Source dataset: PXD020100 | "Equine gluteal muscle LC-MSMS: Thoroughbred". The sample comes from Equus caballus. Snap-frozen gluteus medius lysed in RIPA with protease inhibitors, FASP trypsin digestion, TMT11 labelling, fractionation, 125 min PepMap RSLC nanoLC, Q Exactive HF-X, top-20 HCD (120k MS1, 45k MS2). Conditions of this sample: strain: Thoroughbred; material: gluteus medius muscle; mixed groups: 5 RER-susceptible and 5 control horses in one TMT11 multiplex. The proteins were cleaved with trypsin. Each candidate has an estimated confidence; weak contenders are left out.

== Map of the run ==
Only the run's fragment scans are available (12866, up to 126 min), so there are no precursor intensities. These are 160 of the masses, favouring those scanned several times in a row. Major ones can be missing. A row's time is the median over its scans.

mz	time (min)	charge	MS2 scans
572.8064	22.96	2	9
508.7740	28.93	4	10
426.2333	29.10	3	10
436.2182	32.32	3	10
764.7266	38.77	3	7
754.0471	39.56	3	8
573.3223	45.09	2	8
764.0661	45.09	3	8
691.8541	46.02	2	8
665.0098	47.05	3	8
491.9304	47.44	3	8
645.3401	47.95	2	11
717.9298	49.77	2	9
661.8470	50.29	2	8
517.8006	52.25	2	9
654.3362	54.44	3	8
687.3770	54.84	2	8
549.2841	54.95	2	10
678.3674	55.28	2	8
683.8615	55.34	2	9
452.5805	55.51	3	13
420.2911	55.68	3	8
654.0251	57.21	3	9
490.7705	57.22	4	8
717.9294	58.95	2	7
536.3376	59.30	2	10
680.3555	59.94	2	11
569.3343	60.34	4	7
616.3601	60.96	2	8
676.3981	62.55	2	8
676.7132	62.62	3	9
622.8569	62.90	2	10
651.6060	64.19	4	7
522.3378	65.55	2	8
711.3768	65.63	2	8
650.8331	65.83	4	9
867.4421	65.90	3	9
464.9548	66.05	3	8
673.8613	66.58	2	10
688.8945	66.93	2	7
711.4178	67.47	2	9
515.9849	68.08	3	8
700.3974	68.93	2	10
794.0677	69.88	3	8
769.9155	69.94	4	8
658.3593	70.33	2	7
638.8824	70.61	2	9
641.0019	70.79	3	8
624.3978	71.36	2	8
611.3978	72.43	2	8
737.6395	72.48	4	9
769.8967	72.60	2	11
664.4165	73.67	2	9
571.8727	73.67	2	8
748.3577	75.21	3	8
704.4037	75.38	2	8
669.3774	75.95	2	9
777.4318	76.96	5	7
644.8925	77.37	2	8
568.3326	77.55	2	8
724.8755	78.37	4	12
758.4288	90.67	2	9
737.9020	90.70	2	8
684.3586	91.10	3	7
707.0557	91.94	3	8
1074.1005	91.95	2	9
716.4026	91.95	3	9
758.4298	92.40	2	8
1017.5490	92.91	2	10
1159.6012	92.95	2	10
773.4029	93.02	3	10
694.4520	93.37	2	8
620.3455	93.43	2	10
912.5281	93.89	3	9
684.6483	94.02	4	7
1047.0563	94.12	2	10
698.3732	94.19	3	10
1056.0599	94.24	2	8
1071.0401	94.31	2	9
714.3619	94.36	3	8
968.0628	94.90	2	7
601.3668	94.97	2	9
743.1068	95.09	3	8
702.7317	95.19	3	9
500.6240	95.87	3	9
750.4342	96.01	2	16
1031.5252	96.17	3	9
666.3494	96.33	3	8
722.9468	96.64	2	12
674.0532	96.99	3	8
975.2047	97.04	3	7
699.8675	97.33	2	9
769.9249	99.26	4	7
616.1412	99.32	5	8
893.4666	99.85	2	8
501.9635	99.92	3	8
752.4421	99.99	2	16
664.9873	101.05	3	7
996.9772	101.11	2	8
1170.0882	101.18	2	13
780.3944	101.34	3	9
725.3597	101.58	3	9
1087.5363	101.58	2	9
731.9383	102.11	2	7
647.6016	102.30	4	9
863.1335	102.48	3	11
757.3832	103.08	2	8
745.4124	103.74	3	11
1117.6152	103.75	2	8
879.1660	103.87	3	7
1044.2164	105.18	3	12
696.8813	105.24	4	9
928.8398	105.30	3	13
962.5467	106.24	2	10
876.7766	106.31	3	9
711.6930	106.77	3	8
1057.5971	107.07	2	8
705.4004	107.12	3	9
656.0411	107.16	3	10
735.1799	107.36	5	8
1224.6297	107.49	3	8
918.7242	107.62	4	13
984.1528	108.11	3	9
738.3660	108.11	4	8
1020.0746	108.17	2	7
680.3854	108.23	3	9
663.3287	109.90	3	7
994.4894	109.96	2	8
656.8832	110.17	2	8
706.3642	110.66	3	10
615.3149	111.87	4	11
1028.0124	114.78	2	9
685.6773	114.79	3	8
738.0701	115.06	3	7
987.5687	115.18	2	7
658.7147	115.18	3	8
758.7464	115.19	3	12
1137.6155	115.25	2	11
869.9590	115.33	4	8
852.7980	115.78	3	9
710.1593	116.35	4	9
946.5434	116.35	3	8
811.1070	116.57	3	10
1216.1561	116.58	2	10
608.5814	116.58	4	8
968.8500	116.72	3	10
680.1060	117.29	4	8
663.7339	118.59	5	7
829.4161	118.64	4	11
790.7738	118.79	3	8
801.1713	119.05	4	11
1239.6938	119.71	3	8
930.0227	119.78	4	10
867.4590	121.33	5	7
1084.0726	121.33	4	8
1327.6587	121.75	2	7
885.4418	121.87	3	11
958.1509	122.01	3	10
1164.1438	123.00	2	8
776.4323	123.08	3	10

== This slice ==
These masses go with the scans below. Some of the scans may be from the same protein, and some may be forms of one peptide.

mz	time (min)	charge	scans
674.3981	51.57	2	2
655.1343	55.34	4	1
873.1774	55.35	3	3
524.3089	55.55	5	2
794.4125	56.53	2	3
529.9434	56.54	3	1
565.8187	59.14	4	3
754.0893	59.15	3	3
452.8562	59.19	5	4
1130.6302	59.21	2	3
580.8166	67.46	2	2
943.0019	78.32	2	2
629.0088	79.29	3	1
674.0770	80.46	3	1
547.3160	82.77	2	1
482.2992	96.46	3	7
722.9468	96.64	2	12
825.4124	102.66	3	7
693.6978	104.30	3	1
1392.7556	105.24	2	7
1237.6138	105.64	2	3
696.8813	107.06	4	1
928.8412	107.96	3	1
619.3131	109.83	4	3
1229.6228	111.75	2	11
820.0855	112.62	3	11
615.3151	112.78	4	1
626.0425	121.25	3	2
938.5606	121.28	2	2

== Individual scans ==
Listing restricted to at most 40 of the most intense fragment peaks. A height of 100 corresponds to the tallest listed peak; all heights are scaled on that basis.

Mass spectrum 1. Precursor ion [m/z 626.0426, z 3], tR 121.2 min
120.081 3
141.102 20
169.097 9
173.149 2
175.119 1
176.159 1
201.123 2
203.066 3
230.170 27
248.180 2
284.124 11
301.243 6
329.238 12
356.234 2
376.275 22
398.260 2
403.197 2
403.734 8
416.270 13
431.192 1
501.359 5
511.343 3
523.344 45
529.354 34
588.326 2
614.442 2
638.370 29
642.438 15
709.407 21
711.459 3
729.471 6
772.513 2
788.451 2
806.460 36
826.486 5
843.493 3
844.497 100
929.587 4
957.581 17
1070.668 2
What each peak is:
- b6+, 844.497
- y2+, 523.344
- y5+, 806.460
- b3+, 529.354
- y3+, 638.370
- whole tag, 230.170
- y1+, 376.275
- y4+, 709.407
- PA-CO internal, 141.102
- b7+, 957.581
- b4+, 642.438
- b2+, 416.270
- b1+, 329.238
- PAD internal, 284.124
- PA internal, 169.097
- y5++, 403.734
- b5+, 729.471
- a1+, 301.243
- b6-H2O+, 826.486
- a3+, 501.359
- a7+, 929.587
- b3-H2O+, 511.343
- b5-H2O+, 711.459
- SD internal, 203.066
- immonium F, 120.081
- SL internal, 201.123
- b8+, 1070.668
- y5-H2O+, 788.451
- b2-H2O+, 398.260
- a4+, 614.442
- PADF internal, 431.192
ID: [+229.1629]-VSLLSDLLPADFK[+229.1629] (0.99)

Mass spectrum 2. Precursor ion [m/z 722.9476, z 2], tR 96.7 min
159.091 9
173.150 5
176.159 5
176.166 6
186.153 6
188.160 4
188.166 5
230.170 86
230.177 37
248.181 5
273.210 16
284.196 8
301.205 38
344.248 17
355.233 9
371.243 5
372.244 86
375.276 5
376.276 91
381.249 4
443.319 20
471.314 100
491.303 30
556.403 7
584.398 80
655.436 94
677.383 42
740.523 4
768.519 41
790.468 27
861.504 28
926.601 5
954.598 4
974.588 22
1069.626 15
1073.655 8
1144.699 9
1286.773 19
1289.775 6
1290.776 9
What each peak is:
- b3+, 471.314
- b5+, 655.436
- y1+, 376.276
- b2+, 372.244
- whole tag, 230.170
- b4+, 584.398
- y3+, 677.383
- b6+, 768.519
- b1+, 301.205
- y2+, 491.303
- y5+, 861.504
- y4+, 790.468
- y6+, 974.588
- a3+, 443.319
- a2+, 344.248
- a1+, 273.210
- b8+, 1069.626
- immonium W, 159.091
- y8+, 1144.699
- AVLA internal, 355.233
- AVL internal, 284.196
- y7+, 1073.655
- a4+, 556.403
- a7+, 926.601
- b7+, 954.598
- a6+, 740.523
ID: [+229.1629]-AAVLALWDK[+229.1629] (0.99)

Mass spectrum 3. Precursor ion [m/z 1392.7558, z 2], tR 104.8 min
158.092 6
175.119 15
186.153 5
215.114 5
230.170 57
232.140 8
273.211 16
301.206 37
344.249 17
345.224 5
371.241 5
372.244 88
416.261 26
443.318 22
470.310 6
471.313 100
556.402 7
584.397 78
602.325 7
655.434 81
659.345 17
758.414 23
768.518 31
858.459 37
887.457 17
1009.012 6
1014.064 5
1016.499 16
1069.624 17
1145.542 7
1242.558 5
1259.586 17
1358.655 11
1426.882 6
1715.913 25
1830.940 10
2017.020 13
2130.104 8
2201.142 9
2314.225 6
Against scan 2, this peptide measures about 1339.62 Da heavier. Shared peaks include that scan's b1+, b2+, b3+, b4+, b5+, b6+ and b8+. Shifted by that mass: that scan's y1+ to 1715.913 (y14+ here), y2+ to 1830.940 (y15+ here), y3+ to 2017.020 (y16+ here), y4+ to 2130.104 (y17+ here), y5+ to 2201.142 (y18+ here).
What each peak is:
- b3+, 471.313
- b2+, 372.244
- b5+, 655.434
- b4+, 584.397
- whole tag, 230.170
- y14++, 858.459
- b1+, 301.206
- b6+, 768.518
- y4+, 416.261
- y14+, 1715.913
- y8+, 758.414
- a3+, 443.318
- y12+, 1259.586
- y7+, 659.345
- y9+, 887.457
- b8+, 1069.624
- a2+, 344.249
- a1+, 273.211
- y10+, 1016.499
- y1+, 175.119
- y16+, 2017.020
- y13+, 1358.655
- y15+, 1830.940
- y18+, 2201.142
- y2+, 232.140
- y17+, 2130.104
- a4+, 556.402
- y11+, 1145.542
- y6+, 602.325
- y16++, 1009.012
- y19+, 2314.225
- b9+, 1426.882
- y1-NH3+, 158.092
- y12-NH3+, 1242.558
- y2-NH3+, 215.114
- b14++, 1014.064
- y3+, 345.224
ID: [+229.1629]-AAVLALWDK[+229.1629]VNEEEVGGEALGR (0.99)

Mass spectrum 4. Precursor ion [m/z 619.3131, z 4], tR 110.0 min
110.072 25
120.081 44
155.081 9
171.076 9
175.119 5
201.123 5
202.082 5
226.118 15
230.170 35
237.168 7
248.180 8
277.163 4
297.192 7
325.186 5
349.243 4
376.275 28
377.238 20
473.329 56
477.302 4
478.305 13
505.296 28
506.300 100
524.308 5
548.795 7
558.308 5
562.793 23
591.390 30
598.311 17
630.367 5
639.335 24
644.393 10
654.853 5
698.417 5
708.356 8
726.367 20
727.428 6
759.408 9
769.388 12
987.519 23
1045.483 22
What each peak is:
- b2-H2O+, 506.300
- y2+, 473.329
- immonium F, 120.081
- whole tag, 230.170
- y1+, 376.275
- b3+, 639.335
- b7+, 1045.483
- b4+, 726.367
- b1+, 377.238
- PGA internal, 226.118
- y4+, 644.393
- PG internal, 155.081
- b4-H2O+, 708.356
- y2++, 237.168
- y5-CH4SO+, 727.428
- y9++, 558.308
- SN internal, 202.082
- PGAV internal, 325.186
- LS internal, 201.123
- b2+, 524.308
- a1+, 349.243
ID: [+229.1629]-FFDSFGDLSNPGAVM[+15.9949]GNPK[+229.1629] (0.95)

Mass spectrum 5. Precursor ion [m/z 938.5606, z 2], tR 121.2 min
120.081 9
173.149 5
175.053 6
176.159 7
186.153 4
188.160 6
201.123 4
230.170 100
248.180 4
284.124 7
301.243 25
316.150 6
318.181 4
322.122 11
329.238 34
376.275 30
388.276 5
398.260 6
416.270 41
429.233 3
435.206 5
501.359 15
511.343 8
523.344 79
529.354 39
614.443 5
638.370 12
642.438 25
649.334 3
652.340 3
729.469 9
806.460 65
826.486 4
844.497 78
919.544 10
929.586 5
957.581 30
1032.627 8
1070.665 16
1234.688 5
Same neutral mass as scan 1, in a different charge state and at about the same time. The peaks in common include scan 1's b5+, b6+, b7+, b8+, y1+, y2+, y3+ and y5+.
What each peak is:
- whole tag, 230.170
- y2+, 523.344
- b6+, 844.497
- y5+, 806.460
- b2+, 416.270
- b3+, 529.354
- b1+, 329.238
- y1+, 376.275
- b7+, 957.581
- a1+, 301.243
- b4+, 642.438
- b8+, 1070.665
- a3+, 501.359
- y3+, 638.370
- y6+, 919.544
- b5+, 729.469
- immonium F, 120.081
- y7+, 1032.627
- b3-H2O+, 511.343
- PAD internal, 284.124
- LSD internal, 316.150
- b2-H2O+, 398.260
- a2+, 388.276
- y9+, 1234.688
- a7+, 929.586
- a4+, 614.443
- b6-H2O+, 826.486
- SL internal, 201.123
- LLSD internal, 429.233
ID: [+229.1629]-VSLLSDLLPADFK[+229.1629] (0.99)

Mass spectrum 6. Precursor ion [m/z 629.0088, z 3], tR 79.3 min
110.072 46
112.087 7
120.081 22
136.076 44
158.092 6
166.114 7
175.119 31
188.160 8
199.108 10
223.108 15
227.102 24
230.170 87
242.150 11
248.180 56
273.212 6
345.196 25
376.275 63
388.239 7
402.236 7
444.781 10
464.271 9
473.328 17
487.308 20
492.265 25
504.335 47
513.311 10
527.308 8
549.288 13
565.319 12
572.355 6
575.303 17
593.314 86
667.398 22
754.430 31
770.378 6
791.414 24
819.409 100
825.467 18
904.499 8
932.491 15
What each peak is:
- b5+, 819.409
- whole tag, 230.170
- b3+, 593.314
- y1+, 376.275
- y2+, 504.335
- immonium Y, 136.076
- y4+, 754.430
- b1+, 345.196
- b2+, 492.265
- PE internal, 227.102
- a5+, 791.414
- immonium F, 120.081
- y3+, 667.398
- y2-NH3+, 487.308
- y5+, 825.467
- b3-H2O+, 575.303
- b6+, 932.491
- a3+, 565.319
- LQ internal, 242.150
- TP internal, 199.108
- a2+, 464.271
- a6+, 904.499
ID: [+229.1629]-DFTPELQASYQK[+229.1629] (0.99)

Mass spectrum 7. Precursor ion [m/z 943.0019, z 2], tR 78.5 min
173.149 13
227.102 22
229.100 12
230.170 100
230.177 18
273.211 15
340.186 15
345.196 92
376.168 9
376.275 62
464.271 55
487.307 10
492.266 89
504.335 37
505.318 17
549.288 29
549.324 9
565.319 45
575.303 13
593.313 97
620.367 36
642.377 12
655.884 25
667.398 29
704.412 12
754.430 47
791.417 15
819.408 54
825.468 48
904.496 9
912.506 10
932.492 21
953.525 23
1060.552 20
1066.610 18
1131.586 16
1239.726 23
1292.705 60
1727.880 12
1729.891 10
The same neutral mass as scan 6, in a different charge state. The peaks in common include that scan's b3+, b5+, b6+, y1+, y2+, y3+, y4+ and y5+.
What each peak is:
- whole tag, 230.170
- b3+, 593.313
- b1+, 345.196
- b2+, 492.266
- y1+, 376.275
- y9+, 1292.705
- a2+, 464.271
- b5+, 819.408
- y5+, 825.468
- y4+, 754.430
- a3+, 565.319
- y2+, 504.335
- y3+, 667.398
- y6+, 953.525
- PE internal, 227.102
- b6+, 932.492
- b7+, 1060.552
- y7+, 1066.610
- b8+, 1131.586
- PEL internal, 340.186
- a5+, 791.417
- b3-H2O+, 575.303
- y2-NH3+, 487.307
- a6+, 904.496
ID: [+229.1629]-DFTPELQASYQK[+229.1629] (0.99)

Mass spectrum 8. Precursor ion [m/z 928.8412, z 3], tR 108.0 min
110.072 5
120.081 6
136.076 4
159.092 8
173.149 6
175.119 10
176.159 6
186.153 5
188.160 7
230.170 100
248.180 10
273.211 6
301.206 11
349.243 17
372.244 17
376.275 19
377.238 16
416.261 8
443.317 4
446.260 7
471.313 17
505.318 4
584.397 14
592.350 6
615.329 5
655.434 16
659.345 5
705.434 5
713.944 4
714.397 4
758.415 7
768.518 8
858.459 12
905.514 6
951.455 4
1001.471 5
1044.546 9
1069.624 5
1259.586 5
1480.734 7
Same neutral mass as scan 3, in a different charge state, but 3 min later. Shared peaks include scan 3's b6+, b8+, y1+, y4+, y7+, y8+, y12+ and y14++.
What each peak is:
- whole tag, 230.170
- b2+, 372.244
- b3+, 471.313
- b5+, 655.434
- b4+, 584.397
- y14++, 858.459
- b1+, 301.206
- y1+, 175.119
- immonium W, 159.092
- b6+, 768.518
- y4+, 416.261
- y8+, 758.415
- a1+, 273.211
- b8+, 1069.624
- y12+, 1259.586
- b9-NH3++, 705.434
- y7+, 659.345
- b9++, 713.944
- a3+, 443.317
ID: [+229.1629]-AAVLALWDK[+229.1629]VNEEEVGGEALGR (0.99)

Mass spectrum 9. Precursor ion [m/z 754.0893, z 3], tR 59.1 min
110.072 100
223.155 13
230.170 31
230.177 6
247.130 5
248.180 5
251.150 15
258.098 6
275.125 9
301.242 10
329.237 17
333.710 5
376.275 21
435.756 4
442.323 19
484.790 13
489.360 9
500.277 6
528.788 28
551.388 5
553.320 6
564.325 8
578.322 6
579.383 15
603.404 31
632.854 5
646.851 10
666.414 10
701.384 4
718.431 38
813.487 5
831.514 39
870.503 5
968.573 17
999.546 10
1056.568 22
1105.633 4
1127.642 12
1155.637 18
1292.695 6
What each peak is:
- immonium H, 110.072
- y5+, 831.514
- y4+, 718.431
- y3+, 603.404
- whole tag, 230.170
- b8++, 528.788
- b8+, 1056.568
- y1+, 376.275
- b2+, 442.323
- b9+, 1155.637
- b1+, 329.237
- y6+, 968.573
- LH internal, 251.150
- b3+, 579.383
- LH-CO internal, 223.155
- y6++, 484.790
- a9+, 1127.642
- a1+, 301.242
- b7+, 999.546
- b10++, 646.851
- b4+, 666.414
- HH internal, 275.125
- y2+, 489.360
- b9++, 578.322
- b10+, 1292.695
- b7++, 500.277
- y7++, 553.320
- b4++, 333.710
- HH-CO internal, 247.130
- a3+, 551.388
- b6+, 870.503
- b5+, 813.487
- b6++, 435.756
- y7+, 1105.633
ID: [+229.1629]-VLHSFGEGVHHLDNLK[+229.1629] (0.99)

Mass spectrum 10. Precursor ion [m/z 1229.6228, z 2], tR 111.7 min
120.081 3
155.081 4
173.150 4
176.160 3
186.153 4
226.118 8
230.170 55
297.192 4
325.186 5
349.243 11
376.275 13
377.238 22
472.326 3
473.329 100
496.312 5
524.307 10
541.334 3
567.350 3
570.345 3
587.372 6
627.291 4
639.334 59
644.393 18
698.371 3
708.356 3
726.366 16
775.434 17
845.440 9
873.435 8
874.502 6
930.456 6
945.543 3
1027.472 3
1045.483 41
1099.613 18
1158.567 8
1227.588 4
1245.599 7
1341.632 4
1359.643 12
Relative to scan 4, this peptide measures about 15.99 Da lighter. The peaks in common include scan 4's b1+, b2+, b3+, b4+, b7+, y1+, y2+ and y4+.
What each peak is:
- y2+, 473.329
- b3+, 639.334
- whole tag, 230.170
- b7+, 1045.483
- b1+, 377.238
- y4+, 644.393
- y9+, 1099.613
- y5+, 775.434
- b4+, 726.366
- y1+, 376.275
- b10+, 1359.643
- a1+, 349.243
- b2+, 524.307
- a5+, 845.440
- b8+, 1158.567
- b5+, 873.435
- PGA internal, 226.118
- b9+, 1245.599
- y3+, 587.372
- y6+, 874.502
- b6+, 930.456
- a2+, 496.312
- PGAV internal, 325.186
- PG internal, 155.081
- b9-H2O+, 1227.588
- b10-H2O+, 1341.632
- immonium F, 120.081
- y3-NH3+, 570.345
- y7+, 945.543
- a4+, 698.371
- b4-H2O+, 708.356
- b7-H2O+, 1027.472
ID: [+229.1629]-FFDSFGDLSNPGAVMGNPK[+229.1629] (0.99)

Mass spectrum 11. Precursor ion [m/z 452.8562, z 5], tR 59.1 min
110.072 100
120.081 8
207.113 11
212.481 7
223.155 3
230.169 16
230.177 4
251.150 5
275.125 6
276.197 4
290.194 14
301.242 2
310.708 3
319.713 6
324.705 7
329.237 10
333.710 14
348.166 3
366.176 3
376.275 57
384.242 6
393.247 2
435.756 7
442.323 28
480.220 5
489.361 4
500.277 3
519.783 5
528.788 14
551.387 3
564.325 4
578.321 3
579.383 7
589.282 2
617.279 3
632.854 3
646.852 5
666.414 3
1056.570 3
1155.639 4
The same neutral mass as scan 9, in a different charge state and at about the same time. Shared peaks include scan 9's b7++, b8+, b8++, b9+, b9++, b10++, y1+ and y2+.
What each peak is:
- immonium H, 110.072
- y1+, 376.275
- b2+, 442.323
- whole tag, 230.169
- b8++, 528.788
- b4++, 333.710
- b3++, 290.194
- b1+, 329.237
- immonium F, 120.081
- b4-H2O++, 324.705
- b3+, 579.383
- b6++, 435.756
- HH internal, 275.125
- LH internal, 251.150
- HLDN internal, 480.220
- b8-H2O++, 519.783
- b10++, 646.852
- y2+, 489.361
- b9+, 1155.639
- b7++, 500.277
- b4+, 666.414
- HLD internal, 366.176
- b8+, 1056.570
- LH-CO internal, 223.155
- a3+, 551.387
- b9++, 578.321
- a1+, 301.242
ID: [+229.1629]-VLHSFGEGVHHLDNLK[+229.1629] (0.99)

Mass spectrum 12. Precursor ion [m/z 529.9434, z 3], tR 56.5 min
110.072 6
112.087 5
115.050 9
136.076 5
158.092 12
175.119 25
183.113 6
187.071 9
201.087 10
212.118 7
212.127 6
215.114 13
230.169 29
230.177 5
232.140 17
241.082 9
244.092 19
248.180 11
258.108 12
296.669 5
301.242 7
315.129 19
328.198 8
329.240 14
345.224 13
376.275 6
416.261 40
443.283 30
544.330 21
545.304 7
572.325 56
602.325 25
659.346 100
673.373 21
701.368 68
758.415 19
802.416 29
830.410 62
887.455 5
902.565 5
Against scan 3, the neutral mass is about 1196.69 Da lighter. The peaks in common include scan 3's y1+, y2+, y3+, y4+, y6+, y7+, y8+ and y9+.
What each peak is:
- y7+, 659.346
- b4+, 701.368
- b5+, 830.410
- b3+, 572.325
- y4+, 416.261
- b2+, 443.283
- a5+, 802.416
- whole tag, 230.169
- y6+, 602.325
- y1+, 175.119
- a4+, 673.373
- a3+, 544.330
- NE internal, 244.092
- y8+, 758.415
- GGEA internal, 315.129
- y2+, 232.140
- b1+, 329.240
- y3+, 345.224
- y2-NH3+, 215.114
- y1-NH3+, 158.092
- GEA internal, 258.108
- EA internal, 201.087
- GG internal, 115.050
- GE internal, 187.071
- y3-NH3+, 328.198
- y5+, 545.304
- a1+, 301.242
- y9+, 887.455
- immonium R-NH3, 112.087
ID: [+229.1629]-VNEEEVGGEALGR (0.99)

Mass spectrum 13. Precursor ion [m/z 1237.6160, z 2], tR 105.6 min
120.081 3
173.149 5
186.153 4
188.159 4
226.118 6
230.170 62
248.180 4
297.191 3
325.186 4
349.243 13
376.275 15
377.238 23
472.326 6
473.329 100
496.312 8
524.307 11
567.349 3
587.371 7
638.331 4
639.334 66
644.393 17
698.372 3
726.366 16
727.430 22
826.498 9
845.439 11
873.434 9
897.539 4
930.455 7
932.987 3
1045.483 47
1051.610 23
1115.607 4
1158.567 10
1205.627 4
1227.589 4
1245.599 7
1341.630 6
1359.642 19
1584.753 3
Same neutral mass as scan 4, at another charge, but 4 min earlier. Recurring here: scan 4's b1+, b2+, b3+, b4+, b7+, y1+, y2+ and y4+.
What each peak is:
- y2+, 473.329
- b3+, 639.334
- whole tag, 230.170
- b7+, 1045.483
- b1+, 377.238
- y9-CH4SO+, 1051.610
- y5-CH4SO+, 727.430
- b10+, 1359.642
- y4+, 644.393
- b4+, 726.366
- y1+, 376.275
- a1+, 349.243
- b2+, 524.307
- a5+, 845.439
- b8+, 1158.567
- y6-CH4SO+, 826.498
- b5+, 873.434
- a2+, 496.312
- y3+, 587.371
- b9+, 1245.599
- b6+, 930.455
- b10-H2O+, 1341.630
- PGA internal, 226.118
- b9-H2O+, 1227.589
- p-CH4SO++, 1205.627
- y7-CH4SO+, 897.539
- y9+, 1115.607
- PGAV internal, 325.186
- b13+, 1584.753
- immonium F, 120.081
- a4+, 698.372
ID: [+229.1629]-FFDSFGDLSNPGAVM[+15.9949]GNPK[+229.1629] (0.98)

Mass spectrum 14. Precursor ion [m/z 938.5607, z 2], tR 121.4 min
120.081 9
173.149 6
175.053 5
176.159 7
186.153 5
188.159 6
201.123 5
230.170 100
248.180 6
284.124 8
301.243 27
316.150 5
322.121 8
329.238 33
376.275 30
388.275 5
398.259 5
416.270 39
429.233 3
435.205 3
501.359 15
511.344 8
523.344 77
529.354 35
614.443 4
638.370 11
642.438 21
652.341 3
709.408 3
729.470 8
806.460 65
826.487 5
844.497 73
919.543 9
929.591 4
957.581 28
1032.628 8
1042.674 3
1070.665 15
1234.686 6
Same precursor as scan 5 and at about the same time. Recurring here: scan 5's b8+, y1+, y2+, y3+, y5+, y6+, y7+ and y9+.
What each peak is:
- whole tag, 230.170
- y2+, 523.344
- b6+, 844.497
- y5+, 806.460
- b2+, 416.270
- b3+, 529.354
- b1+, 329.238
- y1+, 376.275
- b7+, 957.581
- a1+, 301.243
- b4+, 642.438
- a3+, 501.359
- b8+, 1070.665
- y3+, 638.370
- immonium F, 120.081
- y6+, 919.543
- b5+, 729.470
- y7+, 1032.628
- PAD internal, 284.124
- b3-H2O+, 511.344
- y9+, 1234.686
- LSD internal, 316.150
- b2-H2O+, 398.259
- b6-H2O+, 826.487
- SL internal, 201.123
- a2+, 388.275
- a4+, 614.443
- a7+, 929.591
- y4+, 709.408
- a8+, 1042.674
- LLSD internal, 429.233
ID: [+229.1629]-VSLLSDLLPADFK[+229.1629] (0.99)

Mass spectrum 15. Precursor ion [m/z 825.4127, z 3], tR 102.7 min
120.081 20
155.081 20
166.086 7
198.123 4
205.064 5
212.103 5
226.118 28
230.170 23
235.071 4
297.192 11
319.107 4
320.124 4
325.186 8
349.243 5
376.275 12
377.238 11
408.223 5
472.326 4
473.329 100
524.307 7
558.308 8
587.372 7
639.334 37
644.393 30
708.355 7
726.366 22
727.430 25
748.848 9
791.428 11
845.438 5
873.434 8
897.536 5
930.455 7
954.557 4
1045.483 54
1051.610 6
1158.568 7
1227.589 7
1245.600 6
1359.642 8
Same neutral mass as scan 13, in a different charge state, but 3 min earlier. Recurring here: that scan's b7+, b8+, b9+, b10+, y1+, y2+, y3+ and y4+.
What each peak is:
- y2+, 473.329
- b7+, 1045.483
- b3+, 639.334
- y4+, 644.393
- PGA internal, 226.118
- y5-CH4SO+, 727.430
- whole tag, 230.170
- b4+, 726.366
- PG internal, 155.081
- immonium F, 120.081
- y1+, 376.275
- b1+, 377.238
- y5+, 791.428
- y9++, 558.308
- b5+, 873.434
- PGAV internal, 325.186
- b10+, 1359.642
- b8+, 1158.568
- y3+, 587.372
- b6+, 930.455
- b2+, 524.307
- b4-H2O+, 708.355
- b9-H2O+, 1227.589
- y9-CH4SO+, 1051.610
- b9+, 1245.600
- M[+15.9949]G internal, 205.064
- y7-CH4SO+, 897.536
- a1+, 349.243
- a5+, 845.438
- NP internal, 212.103
- y8-CH4SO+, 954.557
- M[+15.9949]GN internal, 319.107
- FGD internal, 320.124
ID: [+229.1629]-FFDSFGDLSNPGAVM[+15.9949]GNPK[+229.1629] (0.99)

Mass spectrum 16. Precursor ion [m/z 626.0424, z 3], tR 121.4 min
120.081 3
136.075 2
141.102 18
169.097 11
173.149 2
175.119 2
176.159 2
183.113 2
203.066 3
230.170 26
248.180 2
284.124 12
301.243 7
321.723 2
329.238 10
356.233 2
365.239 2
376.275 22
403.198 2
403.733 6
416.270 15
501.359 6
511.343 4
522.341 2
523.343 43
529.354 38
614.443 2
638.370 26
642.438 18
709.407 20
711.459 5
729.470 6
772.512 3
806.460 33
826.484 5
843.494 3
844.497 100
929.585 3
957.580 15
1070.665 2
Same precursor as scan 1 and at about the same time. The peaks in common include that scan's b7+, b8+, y1+, y2+, y3+, y4+, y5+ and y5++.
What each peak is:
- b6+, 844.497
- y2+, 523.343
- b3+, 529.354
- y5+, 806.460
- whole tag, 230.170
- y3+, 638.370
- y1+, 376.275
- y4+, 709.407
- PA-CO internal, 141.102
- b4+, 642.438
- b7+, 957.580
- b2+, 416.270
- PAD internal, 284.124
- PA internal, 169.097
- b1+, 329.238
- a1+, 301.243
- y5++, 403.733
- a3+, 501.359
- b5+, 729.470
- b5-H2O+, 711.459
- b6-H2O+, 826.484
- b3-H2O+, 511.343
- a7+, 929.585
- immonium F, 120.081
- SD internal, 203.066
- b8+, 1070.665
- a4+, 614.443
ID: [+229.1629]-VSLLSDLLPADFK[+229.1629] (0.99)

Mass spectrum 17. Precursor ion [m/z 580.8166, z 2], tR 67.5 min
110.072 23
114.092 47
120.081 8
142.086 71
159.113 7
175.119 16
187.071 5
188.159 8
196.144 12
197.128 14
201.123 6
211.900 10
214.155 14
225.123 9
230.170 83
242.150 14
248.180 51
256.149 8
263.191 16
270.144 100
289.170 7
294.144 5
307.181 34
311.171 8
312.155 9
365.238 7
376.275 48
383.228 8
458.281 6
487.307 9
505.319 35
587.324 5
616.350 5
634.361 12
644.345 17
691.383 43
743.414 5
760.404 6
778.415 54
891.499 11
What each peak is:
- b2+, 270.144
- whole tag, 230.170
- b1+, 142.086
- y5+, 778.415
- y1+, 376.275
- a1+, 114.092
- y4+, 691.383
- y2+, 505.319
- a2+, 242.150
- y3+, 634.361
- y6+, 891.499
- y2-H2O+, 487.307
- b3+, 383.228
- y5-H2O+, 760.404
- LS internal, 201.123
- GE internal, 187.071
- y3-H2O+, 616.350
ID: [+42.0106]-VQLSGEEK[+229.1629] (0.99)

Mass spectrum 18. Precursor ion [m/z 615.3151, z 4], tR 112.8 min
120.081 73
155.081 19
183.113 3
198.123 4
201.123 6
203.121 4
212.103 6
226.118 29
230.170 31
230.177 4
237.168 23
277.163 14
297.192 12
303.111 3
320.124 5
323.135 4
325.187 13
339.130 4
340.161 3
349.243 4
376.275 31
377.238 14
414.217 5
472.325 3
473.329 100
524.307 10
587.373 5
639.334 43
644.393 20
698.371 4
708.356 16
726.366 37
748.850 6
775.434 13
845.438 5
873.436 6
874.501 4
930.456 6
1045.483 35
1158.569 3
Same neutral mass as scan 10, at another charge. The peaks in common include that scan's b7+, b8+, y1+, y2+, y3+, y4+, y5+ and y6+.
What each peak is:
- y2+, 473.329
- immonium F, 120.081
- b3+, 639.334
- b4+, 726.366
- b7+, 1045.483
- y1+, 376.275
- whole tag, 230.170
- PGA internal, 226.118
- y2++, 237.168
- y4+, 644.393
- PG internal, 155.081
- b4-H2O+, 708.356
- b1+, 377.238
- y5+, 775.434
- PGAV internal, 325.187
- b2+, 524.307
- b5+, 873.436
- NP internal, 212.103
- LS internal, 201.123
- b6+, 930.456
- y3+, 587.373
- FGD internal, 320.124
- a5+, 845.438
- a4+, 698.371
- y6+, 874.501
- a1+, 349.243
- NPGA internal, 340.161
- LS-H2O internal, 183.113
- b8+, 1158.569
- MGN internal, 303.111
ID: [+229.1629]-FFDSFGDLSNPGAVMGNPK[+229.1629] (0.99)

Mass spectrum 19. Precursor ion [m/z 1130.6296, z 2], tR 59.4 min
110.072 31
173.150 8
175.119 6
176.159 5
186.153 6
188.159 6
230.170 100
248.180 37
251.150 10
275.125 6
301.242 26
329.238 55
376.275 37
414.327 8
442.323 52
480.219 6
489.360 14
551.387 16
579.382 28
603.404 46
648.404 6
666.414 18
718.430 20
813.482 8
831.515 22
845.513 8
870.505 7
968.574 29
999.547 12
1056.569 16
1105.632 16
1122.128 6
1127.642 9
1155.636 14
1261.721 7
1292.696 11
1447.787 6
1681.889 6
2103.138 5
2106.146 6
Same neutral mass as scan 11, in a different charge state and at about the same time. Recurring here: scan 11's b1+, b2+, b3+, b4+, b8+, b9+, y1+ and y2+.
What each peak is:
- whole tag, 230.170
- b1+, 329.238
- b2+, 442.323
- y3+, 603.404
- y1+, 376.275
- immonium H, 110.072
- y6+, 968.574
- b3+, 579.382
- a1+, 301.242
- y5+, 831.515
- y4+, 718.430
- b4+, 666.414
- y7+, 1105.632
- a3+, 551.387
- b8+, 1056.569
- b9+, 1155.636
- y2+, 489.360
- b7+, 999.547
- b10+, 1292.696
- LH internal, 251.150
- a9+, 1127.642
- b5+, 813.482
- a2+, 414.327
- y9+, 1261.721
- b6+, 870.505
- y13+, 1681.889
- HLDN internal, 480.219
- HH internal, 275.125
- p-NH3++, 1122.128
- b4-H2O+, 648.404
- y11+, 1447.787
ID: [+229.1629]-VLHSFGEGVHHLDNLK[+229.1629] (0.99)

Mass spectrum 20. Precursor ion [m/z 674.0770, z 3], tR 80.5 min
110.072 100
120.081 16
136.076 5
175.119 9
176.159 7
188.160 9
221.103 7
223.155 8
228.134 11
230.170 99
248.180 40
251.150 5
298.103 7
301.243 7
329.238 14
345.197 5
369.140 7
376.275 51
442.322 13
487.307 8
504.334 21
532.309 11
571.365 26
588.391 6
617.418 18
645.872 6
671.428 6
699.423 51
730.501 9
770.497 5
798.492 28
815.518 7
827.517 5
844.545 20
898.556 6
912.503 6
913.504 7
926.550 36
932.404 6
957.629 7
What each peak is:
- immonium H, 110.072
- whole tag, 230.170
- y1+, 376.275
- b4+, 699.423
- b6+, 926.550
- b5+, 798.492
- b3+, 571.365
- y2+, 504.334
- y5+, 844.545
- y3+, 617.418
- b1+, 329.238
- b2+, 442.322
- b7++, 532.309
- QV internal, 228.134
- y4+, 730.501
- HI-CO internal, 223.155
- y2-NH3+, 487.307
- y6+, 957.629
- a1+, 301.243
- a4+, 671.428
- a6+, 898.556
- b9++, 645.872
- a5+, 770.497
- HI internal, 251.150
- y5-NH3+, 827.517
ID: [+229.1629]-VIEQVQHINLLQK[+229.1629] (0.99)

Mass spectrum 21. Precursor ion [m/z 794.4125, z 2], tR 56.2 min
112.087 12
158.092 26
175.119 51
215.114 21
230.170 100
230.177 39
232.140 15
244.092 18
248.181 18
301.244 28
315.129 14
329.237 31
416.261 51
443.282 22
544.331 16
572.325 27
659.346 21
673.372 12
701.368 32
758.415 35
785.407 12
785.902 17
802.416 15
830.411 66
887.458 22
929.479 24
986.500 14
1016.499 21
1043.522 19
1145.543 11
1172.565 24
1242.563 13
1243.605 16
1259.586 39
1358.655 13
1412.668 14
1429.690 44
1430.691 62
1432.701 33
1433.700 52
The same neutral mass as scan 12, at another charge and at about the same time. Recurring here: that scan's b4+, b5+, y1+, y2+, y4+, y7+, y8+ and y9+.
What each peak is:
- whole tag, 230.170
- b5+, 830.411
- y1+, 175.119
- y4+, 416.261
- y12+, 1259.586
- y8+, 758.415
- b4+, 701.368
- b1+, 329.237
- a1+, 301.244
- b3+, 572.325
- y1-NH3+, 158.092
- b9+, 1172.565
- b6+, 929.479
- b2+, 443.282
- y9+, 887.458
- y10+, 1016.499
- y7+, 659.346
- y2-NH3+, 215.114
- b8+, 1043.522
- NE internal, 244.092
- p-NH3++, 785.902
- b10+, 1243.605
- a3+, 544.331
- a5+, 802.416
- y2+, 232.140
- GGEA internal, 315.129
- b7+, 986.500
- y12-NH3+, 1242.563
- a4+, 673.372
- immonium R-NH3, 112.087
- p-H2O++, 785.407
- y11+, 1145.543
ID: [+229.1629]-VNEEEVGGEALGR (0.99)

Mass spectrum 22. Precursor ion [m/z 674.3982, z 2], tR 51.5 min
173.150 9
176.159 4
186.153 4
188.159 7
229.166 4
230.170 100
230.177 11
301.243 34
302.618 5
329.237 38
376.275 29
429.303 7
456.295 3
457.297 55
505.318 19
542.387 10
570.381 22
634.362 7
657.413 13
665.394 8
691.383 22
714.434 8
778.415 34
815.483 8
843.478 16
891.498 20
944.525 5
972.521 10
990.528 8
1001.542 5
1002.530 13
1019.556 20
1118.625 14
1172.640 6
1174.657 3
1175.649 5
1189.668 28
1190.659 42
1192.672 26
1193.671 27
Relative to scan 17, this peptide measures about 187.16 Da heavier. Shared peaks include that scan's y1+, y2+, y3+, y4+, y5+ and y6+. Moved by the same mass: scan 17's b2+ to 457.297, b3+ to 570.381.
What each peak is:
- whole tag, 230.170
- b2+, 457.297
- b1+, 329.237
- a1+, 301.243
- y5+, 778.415
- y1+, 376.275
- b3+, 570.381
- y4+, 691.383
- y7+, 1019.556
- y6+, 891.498
- y2+, 505.318
- b6+, 843.478
- y7-NH3+, 1002.530
- b4+, 657.413
- b7+, 972.521
- a3+, 542.387
- p-H2O++, 665.394
- a6+, 815.483
- b5+, 714.434
- y3+, 634.362
- a2+, 429.303
- a7+, 944.525
- y7-H2O+, 1001.542
ID: [+229.1629]-VQLSGEEK[+229.1629] (0.99)

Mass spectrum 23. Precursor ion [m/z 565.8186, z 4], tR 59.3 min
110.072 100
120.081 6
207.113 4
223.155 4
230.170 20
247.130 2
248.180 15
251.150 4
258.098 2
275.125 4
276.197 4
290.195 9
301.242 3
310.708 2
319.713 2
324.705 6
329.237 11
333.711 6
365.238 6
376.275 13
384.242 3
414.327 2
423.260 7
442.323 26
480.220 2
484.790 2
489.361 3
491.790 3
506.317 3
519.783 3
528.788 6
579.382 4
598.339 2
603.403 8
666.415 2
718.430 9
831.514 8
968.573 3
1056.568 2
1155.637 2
The same neutral mass as scan 19, in a different charge state and at about the same time. The peaks in common include that scan's b8+, b9+, y1+, y2+, y3+, y4+, y5+ and y6+.
What each peak is:
- immonium H, 110.072
- b2+, 442.323
- whole tag, 230.170
- y1+, 376.275
- b1+, 329.237
- y4+, 718.430
- b3++, 290.195
- y5+, 831.514
- y3+, 603.403
- b8++, 528.788
- immonium F, 120.081
- b4++, 333.711
- b4-H2O++, 324.705
- LH-CO internal, 223.155
- LH internal, 251.150
- b3+, 579.382
- HH internal, 275.125
- y2+, 489.361
- y6+, 968.573
- a1+, 301.242
- b8-H2O++, 519.783
- HLDN internal, 480.220
- y6++, 484.790
- b8+, 1056.568
- a2+, 414.327
- b4+, 666.415
- b9+, 1155.637
- HH-CO internal, 247.130
ID: [+229.1629]-VLHSFGEGVHHLDNLK[+229.1629] (0.99)

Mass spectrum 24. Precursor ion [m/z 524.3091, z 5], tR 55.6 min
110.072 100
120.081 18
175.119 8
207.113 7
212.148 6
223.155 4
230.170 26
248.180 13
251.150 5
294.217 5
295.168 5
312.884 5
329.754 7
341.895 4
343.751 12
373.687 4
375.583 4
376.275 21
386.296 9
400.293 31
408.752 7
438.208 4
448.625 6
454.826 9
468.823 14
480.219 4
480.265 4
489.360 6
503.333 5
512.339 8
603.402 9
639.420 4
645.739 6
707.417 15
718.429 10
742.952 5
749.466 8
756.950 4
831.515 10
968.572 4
Against scan 9, this peptide measures about 357.26 Da heavier. Shared peaks include scan 9's y1+, y2+, y3+, y4+, y5+ and y6+. Moved by the same mass, divided by the ion's charge: scan 9's b4++ to 512.339 (b5++ here), b8++ to 707.417 (b9++ here), b9++ to 756.950 (b10++ here).
What each peak is:
- immonium H, 110.072
- b3++, 400.293
- whole tag, 230.170
- y1+, 376.275
- immonium F, 120.081
- b9++, 707.417
- b4++, 468.823
- b2++, 343.751
- y4+, 718.429
- y5+, 831.515
- y3+, 603.402
- b5++, 512.339
- y2+, 489.360
- LH internal, 251.150
- b1++, 294.217
- b5-H2O++, 503.333
- b4+++, 312.884
- b10++, 756.950
- y6+, 968.572
- HLDN internal, 480.219
- b5+++, 341.895
- LH-CO internal, 223.155
ID: [+229.1629]-K[+229.1629]VLHSFGEGVHHLDNLK[+229.1629] (0.99)

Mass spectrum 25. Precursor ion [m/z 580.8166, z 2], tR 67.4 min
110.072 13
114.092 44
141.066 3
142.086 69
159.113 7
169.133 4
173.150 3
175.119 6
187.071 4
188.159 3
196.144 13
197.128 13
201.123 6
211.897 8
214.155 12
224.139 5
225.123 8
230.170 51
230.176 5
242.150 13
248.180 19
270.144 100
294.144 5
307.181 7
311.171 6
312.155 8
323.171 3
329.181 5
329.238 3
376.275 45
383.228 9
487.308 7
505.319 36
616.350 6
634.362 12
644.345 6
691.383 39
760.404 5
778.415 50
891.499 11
Same precursor as scan 17 and at about the same time. The peaks in common include scan 17's b2+, b3+, y1+, y2+, y3+, y4+, y5+ and y6+.
What each peak is:
- b2+, 270.144
- b1+, 142.086
- whole tag, 230.170
- y5+, 778.415
- y1+, 376.275
- a1+, 114.092
- y4+, 691.383
- y2+, 505.319
- a2+, 242.150
- y3+, 634.362
- y6+, 891.499
- b3+, 383.228
- y2-H2O+, 487.308
- QLS-H2O internal, 311.171
- LS internal, 201.123
- y3-H2O+, 616.350
- y5-H2O+, 760.404
- QLS internal, 329.181
- GE internal, 187.071
ID: [+42.0106]-VQLSGEEK[+229.1629] (0.99)

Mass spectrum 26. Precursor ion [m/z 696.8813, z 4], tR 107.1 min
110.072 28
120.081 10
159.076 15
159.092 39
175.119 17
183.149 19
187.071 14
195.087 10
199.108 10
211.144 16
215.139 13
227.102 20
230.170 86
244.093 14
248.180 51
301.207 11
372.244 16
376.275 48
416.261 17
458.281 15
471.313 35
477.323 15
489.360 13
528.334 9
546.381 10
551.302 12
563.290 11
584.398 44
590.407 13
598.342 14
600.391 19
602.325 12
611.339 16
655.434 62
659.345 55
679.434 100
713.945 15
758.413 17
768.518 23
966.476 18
Same neutral mass as scan 3, at another charge, but 2 min later. The peaks in common include that scan's b4+, b5+, b6+, y1+, y4+, y6+, y7+ and y8+.
What each peak is:
- whole tag, 230.170
- b5+, 655.434
- y7+, 659.345
- b4+, 584.398
- immonium W, 159.092
- b3+, 471.313
- b6+, 768.518
- y8+, 758.413
- y4+, 416.261
- y1+, 175.119
- b2+, 372.244
- b9++, 713.945
- GGE internal, 244.093
- y6+, 602.325
- b1+, 301.207
ID: [+229.1629]-AAVLALWDK[+229.1629]VNEEEVGGEALGR (0.99)

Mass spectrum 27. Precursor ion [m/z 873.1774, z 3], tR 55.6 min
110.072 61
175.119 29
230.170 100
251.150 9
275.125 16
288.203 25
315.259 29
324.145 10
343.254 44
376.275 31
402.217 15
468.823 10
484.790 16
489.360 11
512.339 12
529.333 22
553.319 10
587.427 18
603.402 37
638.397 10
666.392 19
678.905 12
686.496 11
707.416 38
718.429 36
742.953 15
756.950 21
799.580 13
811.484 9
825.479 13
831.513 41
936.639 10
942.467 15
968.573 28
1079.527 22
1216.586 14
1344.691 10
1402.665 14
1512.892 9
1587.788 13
The same neutral mass as scan 24, in a different charge state and at about the same time. Shared peaks include that scan's b9++, b10++, y1+, y2+, y3+, y4+, y5+ and y6+.
What each peak is:
- whole tag, 230.170
- immonium H, 110.072
- y5+, 831.513
- b9++, 707.416
- y3+, 603.402
- y4+, 718.429
- y1+, 376.275
- y6+, 968.573
- b10++, 756.950
- b1+, 587.427
- HH internal, 275.125
- y6++, 484.790
- b3+, 799.580
- b11++, 825.479
- b8++, 678.905
- b5++, 512.339
- b2+, 686.496
- y2+, 489.360
- y7++, 553.319
- b4++, 468.823
- b4+, 936.639
- LH internal, 251.150
- b10+, 1512.892
ID: [+229.1629]-K[+229.1629]VLHSFGEGVHHLDNLK[+229.1629] (0.99)

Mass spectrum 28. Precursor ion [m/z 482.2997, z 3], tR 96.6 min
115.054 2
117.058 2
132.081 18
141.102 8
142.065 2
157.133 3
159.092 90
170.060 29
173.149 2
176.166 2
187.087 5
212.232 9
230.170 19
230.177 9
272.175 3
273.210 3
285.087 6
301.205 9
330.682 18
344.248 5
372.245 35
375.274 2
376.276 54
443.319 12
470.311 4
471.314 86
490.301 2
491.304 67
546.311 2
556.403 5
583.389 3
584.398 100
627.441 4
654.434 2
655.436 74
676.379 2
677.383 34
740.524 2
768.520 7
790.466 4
The same neutral mass as scan 2, in a different charge state and at about the same time. Shared peaks include that scan's b3+, b4+, b5+, b6+, y1+, y2+, y3+ and y4+.
What each peak is:
- b4+, 584.398
- immonium W, 159.092
- b3+, 471.314
- b5+, 655.436
- y2+, 491.304
- y1+, 376.276
- b2+, 372.245
- y3+, 677.383
- whole tag, 230.170
- y3-NH3++, 330.682
- a3+, 443.319
- b1+, 301.205
- b6+, 768.520
- a4+, 556.403
- a2+, 344.248
- a5+, 627.441
- y4+, 790.466
- a1+, 273.210
- a6+, 740.524
ID: [+229.1629]-AAVLALWDK[+229.1629] (0.99)

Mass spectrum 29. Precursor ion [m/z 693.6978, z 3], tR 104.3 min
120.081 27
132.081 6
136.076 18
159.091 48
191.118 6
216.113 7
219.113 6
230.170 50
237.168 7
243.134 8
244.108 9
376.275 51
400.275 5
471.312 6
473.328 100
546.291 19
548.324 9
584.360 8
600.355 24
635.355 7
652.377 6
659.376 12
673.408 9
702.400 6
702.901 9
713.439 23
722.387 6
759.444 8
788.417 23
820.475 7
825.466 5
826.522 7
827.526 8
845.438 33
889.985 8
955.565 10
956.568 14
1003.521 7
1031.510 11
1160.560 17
What each peak is:
- y2+, 473.328
- y1+, 376.275
- whole tag, 230.170
- immonium W, 159.091
- b6+, 845.438
- immonium F, 120.081
- b5+, 788.417
- b3+, 546.291
- b8+, 1160.560
- b4+, 659.376
- b7+, 1031.510
- GW internal, 244.108
- y4+, 673.408
- LE internal, 243.134
- y3-H2O+, 584.360
- y2++, 237.168
- a7+, 1003.521
- GW-CO internal, 216.113
- y5+, 820.475
- FA-CO internal, 191.118
- FA internal, 219.113
ID: [+229.1629]-MGQLEGWEVFAEPK[+229.1629] (0.99)
Likely co-fragmented peptide: [+229.1629]-VAAEILEIADTSSGDK[+229.1629] [z=3] - b2+ 400.275, b3+ 471.312, y3+ 548.324, b4+ 600.355, y4+ 635.355, b5+ 713.439, y5+ 722.387, b6+ 826.522, b7+ 955.565

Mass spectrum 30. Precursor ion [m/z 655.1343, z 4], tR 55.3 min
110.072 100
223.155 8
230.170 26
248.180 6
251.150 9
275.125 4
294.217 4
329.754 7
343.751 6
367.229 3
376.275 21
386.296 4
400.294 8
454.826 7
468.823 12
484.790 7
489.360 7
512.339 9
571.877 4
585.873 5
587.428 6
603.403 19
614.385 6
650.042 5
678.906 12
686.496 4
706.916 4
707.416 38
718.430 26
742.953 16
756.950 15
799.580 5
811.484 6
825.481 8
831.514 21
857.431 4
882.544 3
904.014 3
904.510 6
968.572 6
The same neutral mass as scan 24, in a different charge state and at about the same time. The peaks in common include scan 24's b9++, b10++, y1+, y2+, y3+, y4+, y5+ and y6+.
What each peak is:
- immonium H, 110.072
- b9++, 707.416
- whole tag, 230.170
- y4+, 718.430
- y1+, 376.275
- y5+, 831.514
- y3+, 603.403
- b10++, 756.950
- b4++, 468.823
- b8++, 678.906
- b5++, 512.339
- LH internal, 251.150
- b3++, 400.294
- LH-CO internal, 223.155
- b11++, 825.481
- y2+, 489.360
- y6++, 484.790
- y6+, 968.572
- b7++, 614.385
- b2++, 343.751
- b1+, 587.428
- b6++, 585.873
- b3+, 799.580
- HH internal, 275.125
- b1++, 294.217
- b2+, 686.496
ID: [+229.1629]-K[+229.1629]VLHSFGEGVHHLDNLK[+229.1629] (0.99)

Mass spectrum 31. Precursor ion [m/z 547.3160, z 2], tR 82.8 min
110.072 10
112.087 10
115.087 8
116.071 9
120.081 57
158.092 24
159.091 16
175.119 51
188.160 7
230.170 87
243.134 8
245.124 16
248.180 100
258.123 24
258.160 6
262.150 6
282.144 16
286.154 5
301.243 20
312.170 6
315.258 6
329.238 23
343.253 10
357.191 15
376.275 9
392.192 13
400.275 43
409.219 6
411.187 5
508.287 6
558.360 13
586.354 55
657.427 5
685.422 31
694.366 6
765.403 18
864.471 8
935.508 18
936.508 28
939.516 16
What each peak is:
- whole tag, 230.170
- immonium F, 120.081
- b3+, 586.354
- y1+, 175.119
- b2+, 400.275
- b4+, 685.422
- AW internal, 258.123
- y1-NH3+, 158.092
- b1+, 329.238
- a1+, 301.243
- y6+, 765.403
- immonium W, 159.091
- y2-NH3+, 245.124
- AWV internal, 357.191
- a3+, 558.360
- y3-NH3+, 392.192
- immonium R-NH3, 112.087
- y5+, 694.366
- y3+, 409.219
- y2+, 262.150
- WV-CO internal, 258.160
- y4+, 508.287
- a4+, 657.427
- WV internal, 286.154
ID: [+229.1629]-VAWVFSR (0.99)

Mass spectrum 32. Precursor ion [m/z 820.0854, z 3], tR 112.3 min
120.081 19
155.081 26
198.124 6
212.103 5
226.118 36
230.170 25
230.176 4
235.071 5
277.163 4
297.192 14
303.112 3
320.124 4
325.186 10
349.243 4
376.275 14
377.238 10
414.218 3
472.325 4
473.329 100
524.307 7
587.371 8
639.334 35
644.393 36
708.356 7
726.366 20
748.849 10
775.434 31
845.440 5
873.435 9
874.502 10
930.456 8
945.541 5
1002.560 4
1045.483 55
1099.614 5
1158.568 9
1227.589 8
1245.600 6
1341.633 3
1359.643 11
The same neutral mass as scan 18, at another charge. Shared peaks include scan 18's b7+, b8+, y1+, y2+, y3+, y4+, y5+ and y6+.
What each peak is:
- y2+, 473.329
- b7+, 1045.483
- y4+, 644.393
- PGA internal, 226.118
- b3+, 639.334
- y5+, 775.434
- PG internal, 155.081
- whole tag, 230.170
- b4+, 726.366
- immonium F, 120.081
- y1+, 376.275
- b10+, 1359.643
- PGAV internal, 325.186
- b1+, 377.238
- y6+, 874.502
- b8+, 1158.568
- b5+, 873.435
- y3+, 587.371
- b9-H2O+, 1227.589
- b6+, 930.456
- b4-H2O+, 708.356
- b2+, 524.307
- b9+, 1245.600
- NP internal, 212.103
- y9+, 1099.614
- a5+, 845.440
- y7+, 945.541
- FGD internal, 320.124
- y8+, 1002.560
- a1+, 349.243
- b10-H2O+, 1341.633
- MGN internal, 303.112
ID: [+229.1629]-FFDSFGDLSNPGAVMGNPK[+229.1629] (0.99)

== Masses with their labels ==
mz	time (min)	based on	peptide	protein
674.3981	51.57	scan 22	[+229.1629]-VQLSGEEK[+229.1629]	HBB (or a close relative)
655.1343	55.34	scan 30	[+229.1629]-K[+229.1629]VLHSFGEGVHHLDNLK[+229.1629]	HBB (or a close relative)
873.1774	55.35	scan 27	[+229.1629]-K[+229.1629]VLHSFGEGVHHLDNLK[+229.1629]	HBB (or a close relative)
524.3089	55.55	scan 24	[+229.1629]-K[+229.1629]VLHSFGEGVHHLDNLK[+229.1629]	HBB (or a close relative)
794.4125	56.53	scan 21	[+229.1629]-VNEEEVGGEALGR	HBB (or a close relative)
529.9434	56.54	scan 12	[+229.1629]-VNEEEVGGEALGR	HBB (or a close relative)
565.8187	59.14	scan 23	[+229.1629]-VLHSFGEGVHHLDNLK[+229.1629]	HBB (or a close relative)
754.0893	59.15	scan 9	[+229.1629]-VLHSFGEGVHHLDNLK[+229.1629]	HBB (or a close relative)
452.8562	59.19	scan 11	[+229.1629]-VLHSFGEGVHHLDNLK[+229.1629]	HBB (or a close relative)
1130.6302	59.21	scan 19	[+229.1629]-VLHSFGEGVHHLDNLK[+229.1629]	HBB (or a close relative)
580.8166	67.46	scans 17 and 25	[+42.0106]-VQLSGEEK[+229.1629]	HBB (or a close relative)
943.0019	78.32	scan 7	[+229.1629]-DFTPELQASYQK[+229.1629]	HBB (or a close relative)
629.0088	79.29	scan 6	[+229.1629]-DFTPELQASYQK[+229.1629]	HBB (or a close relative)
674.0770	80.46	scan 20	[+229.1629]-VIEQVQHINLLQK[+229.1629]	FGA
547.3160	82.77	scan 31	[+229.1629]-VAWVFSR	GLO1
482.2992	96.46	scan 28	[+229.1629]-AAVLALWDK[+229.1629]	HBB (or a close relative)
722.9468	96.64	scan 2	[+229.1629]-AAVLALWDK[+229.1629]	HBB (or a close relative)
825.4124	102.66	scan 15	[+229.1629]-FFDSFGDLSNPGAVM[+15.9949]GNPK[+229.1629]	HBB (or a close relative)
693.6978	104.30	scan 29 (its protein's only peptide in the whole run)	[+229.1629]-MGQLEGWEVFAEPK[+229.1629]	RANBP3 (rests on one peptide)
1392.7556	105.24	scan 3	[+229.1629]-AAVLALWDK[+229.1629]VNEEEVGGEALGR	HBB (or a close relative)
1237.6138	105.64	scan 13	[+229.1629]-FFDSFGDLSNPGAVM[+15.9949]GNPK[+229.1629]	HBB (or a close relative)
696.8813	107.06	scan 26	[+229.1629]-AAVLALWDK[+229.1629]VNEEEVGGEALGR	HBB (or a close relative)
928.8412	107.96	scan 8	[+229.1629]-AAVLALWDK[+229.1629]VNEEEVGGEALGR	HBB (or a close relative)
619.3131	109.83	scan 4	[+229.1629]-FFDSFGDLSNPGAVM[+15.9949]GNPK[+229.1629]	HBB (or a close relative)
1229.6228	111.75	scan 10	[+229.1629]-FFDSFGDLSNPGAVMGNPK[+229.1629]	HBB (or a close relative)
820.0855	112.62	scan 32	[+229.1629]-FFDSFGDLSNPGAVMGNPK[+229.1629]	HBB (or a close relative)
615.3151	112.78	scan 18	[+229.1629]-FFDSFGDLSNPGAVMGNPK[+229.1629]	HBB (or a close relative)
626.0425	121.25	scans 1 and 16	[+229.1629]-VSLLSDLLPADFK[+229.1629]	FGA
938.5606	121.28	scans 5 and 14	[+229.1629]-VSLLSDLLPADFK[+229.1629]	FGA

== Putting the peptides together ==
- Scans 1, 5, 14, 16 and 20: 2 peptides of Fibrinogen alpha chain (FGA, A0A3Q2HTG2). These scans cover residues 142-154 and 223-235 of its 733 residues.
- Scans 2, 3, 4, 6, 7, 8, 9, 10, 11, 12, 13, 15, 17, 18, 19, 21, 22, 23, 24, 25, 26, 27, 28, 30 and 32: 8 peptides of Hemoglobin subunit beta (HBB, P02062). These scans cover residues 1-30, 41-59, 66-82 and 121-132 of its 146 residues.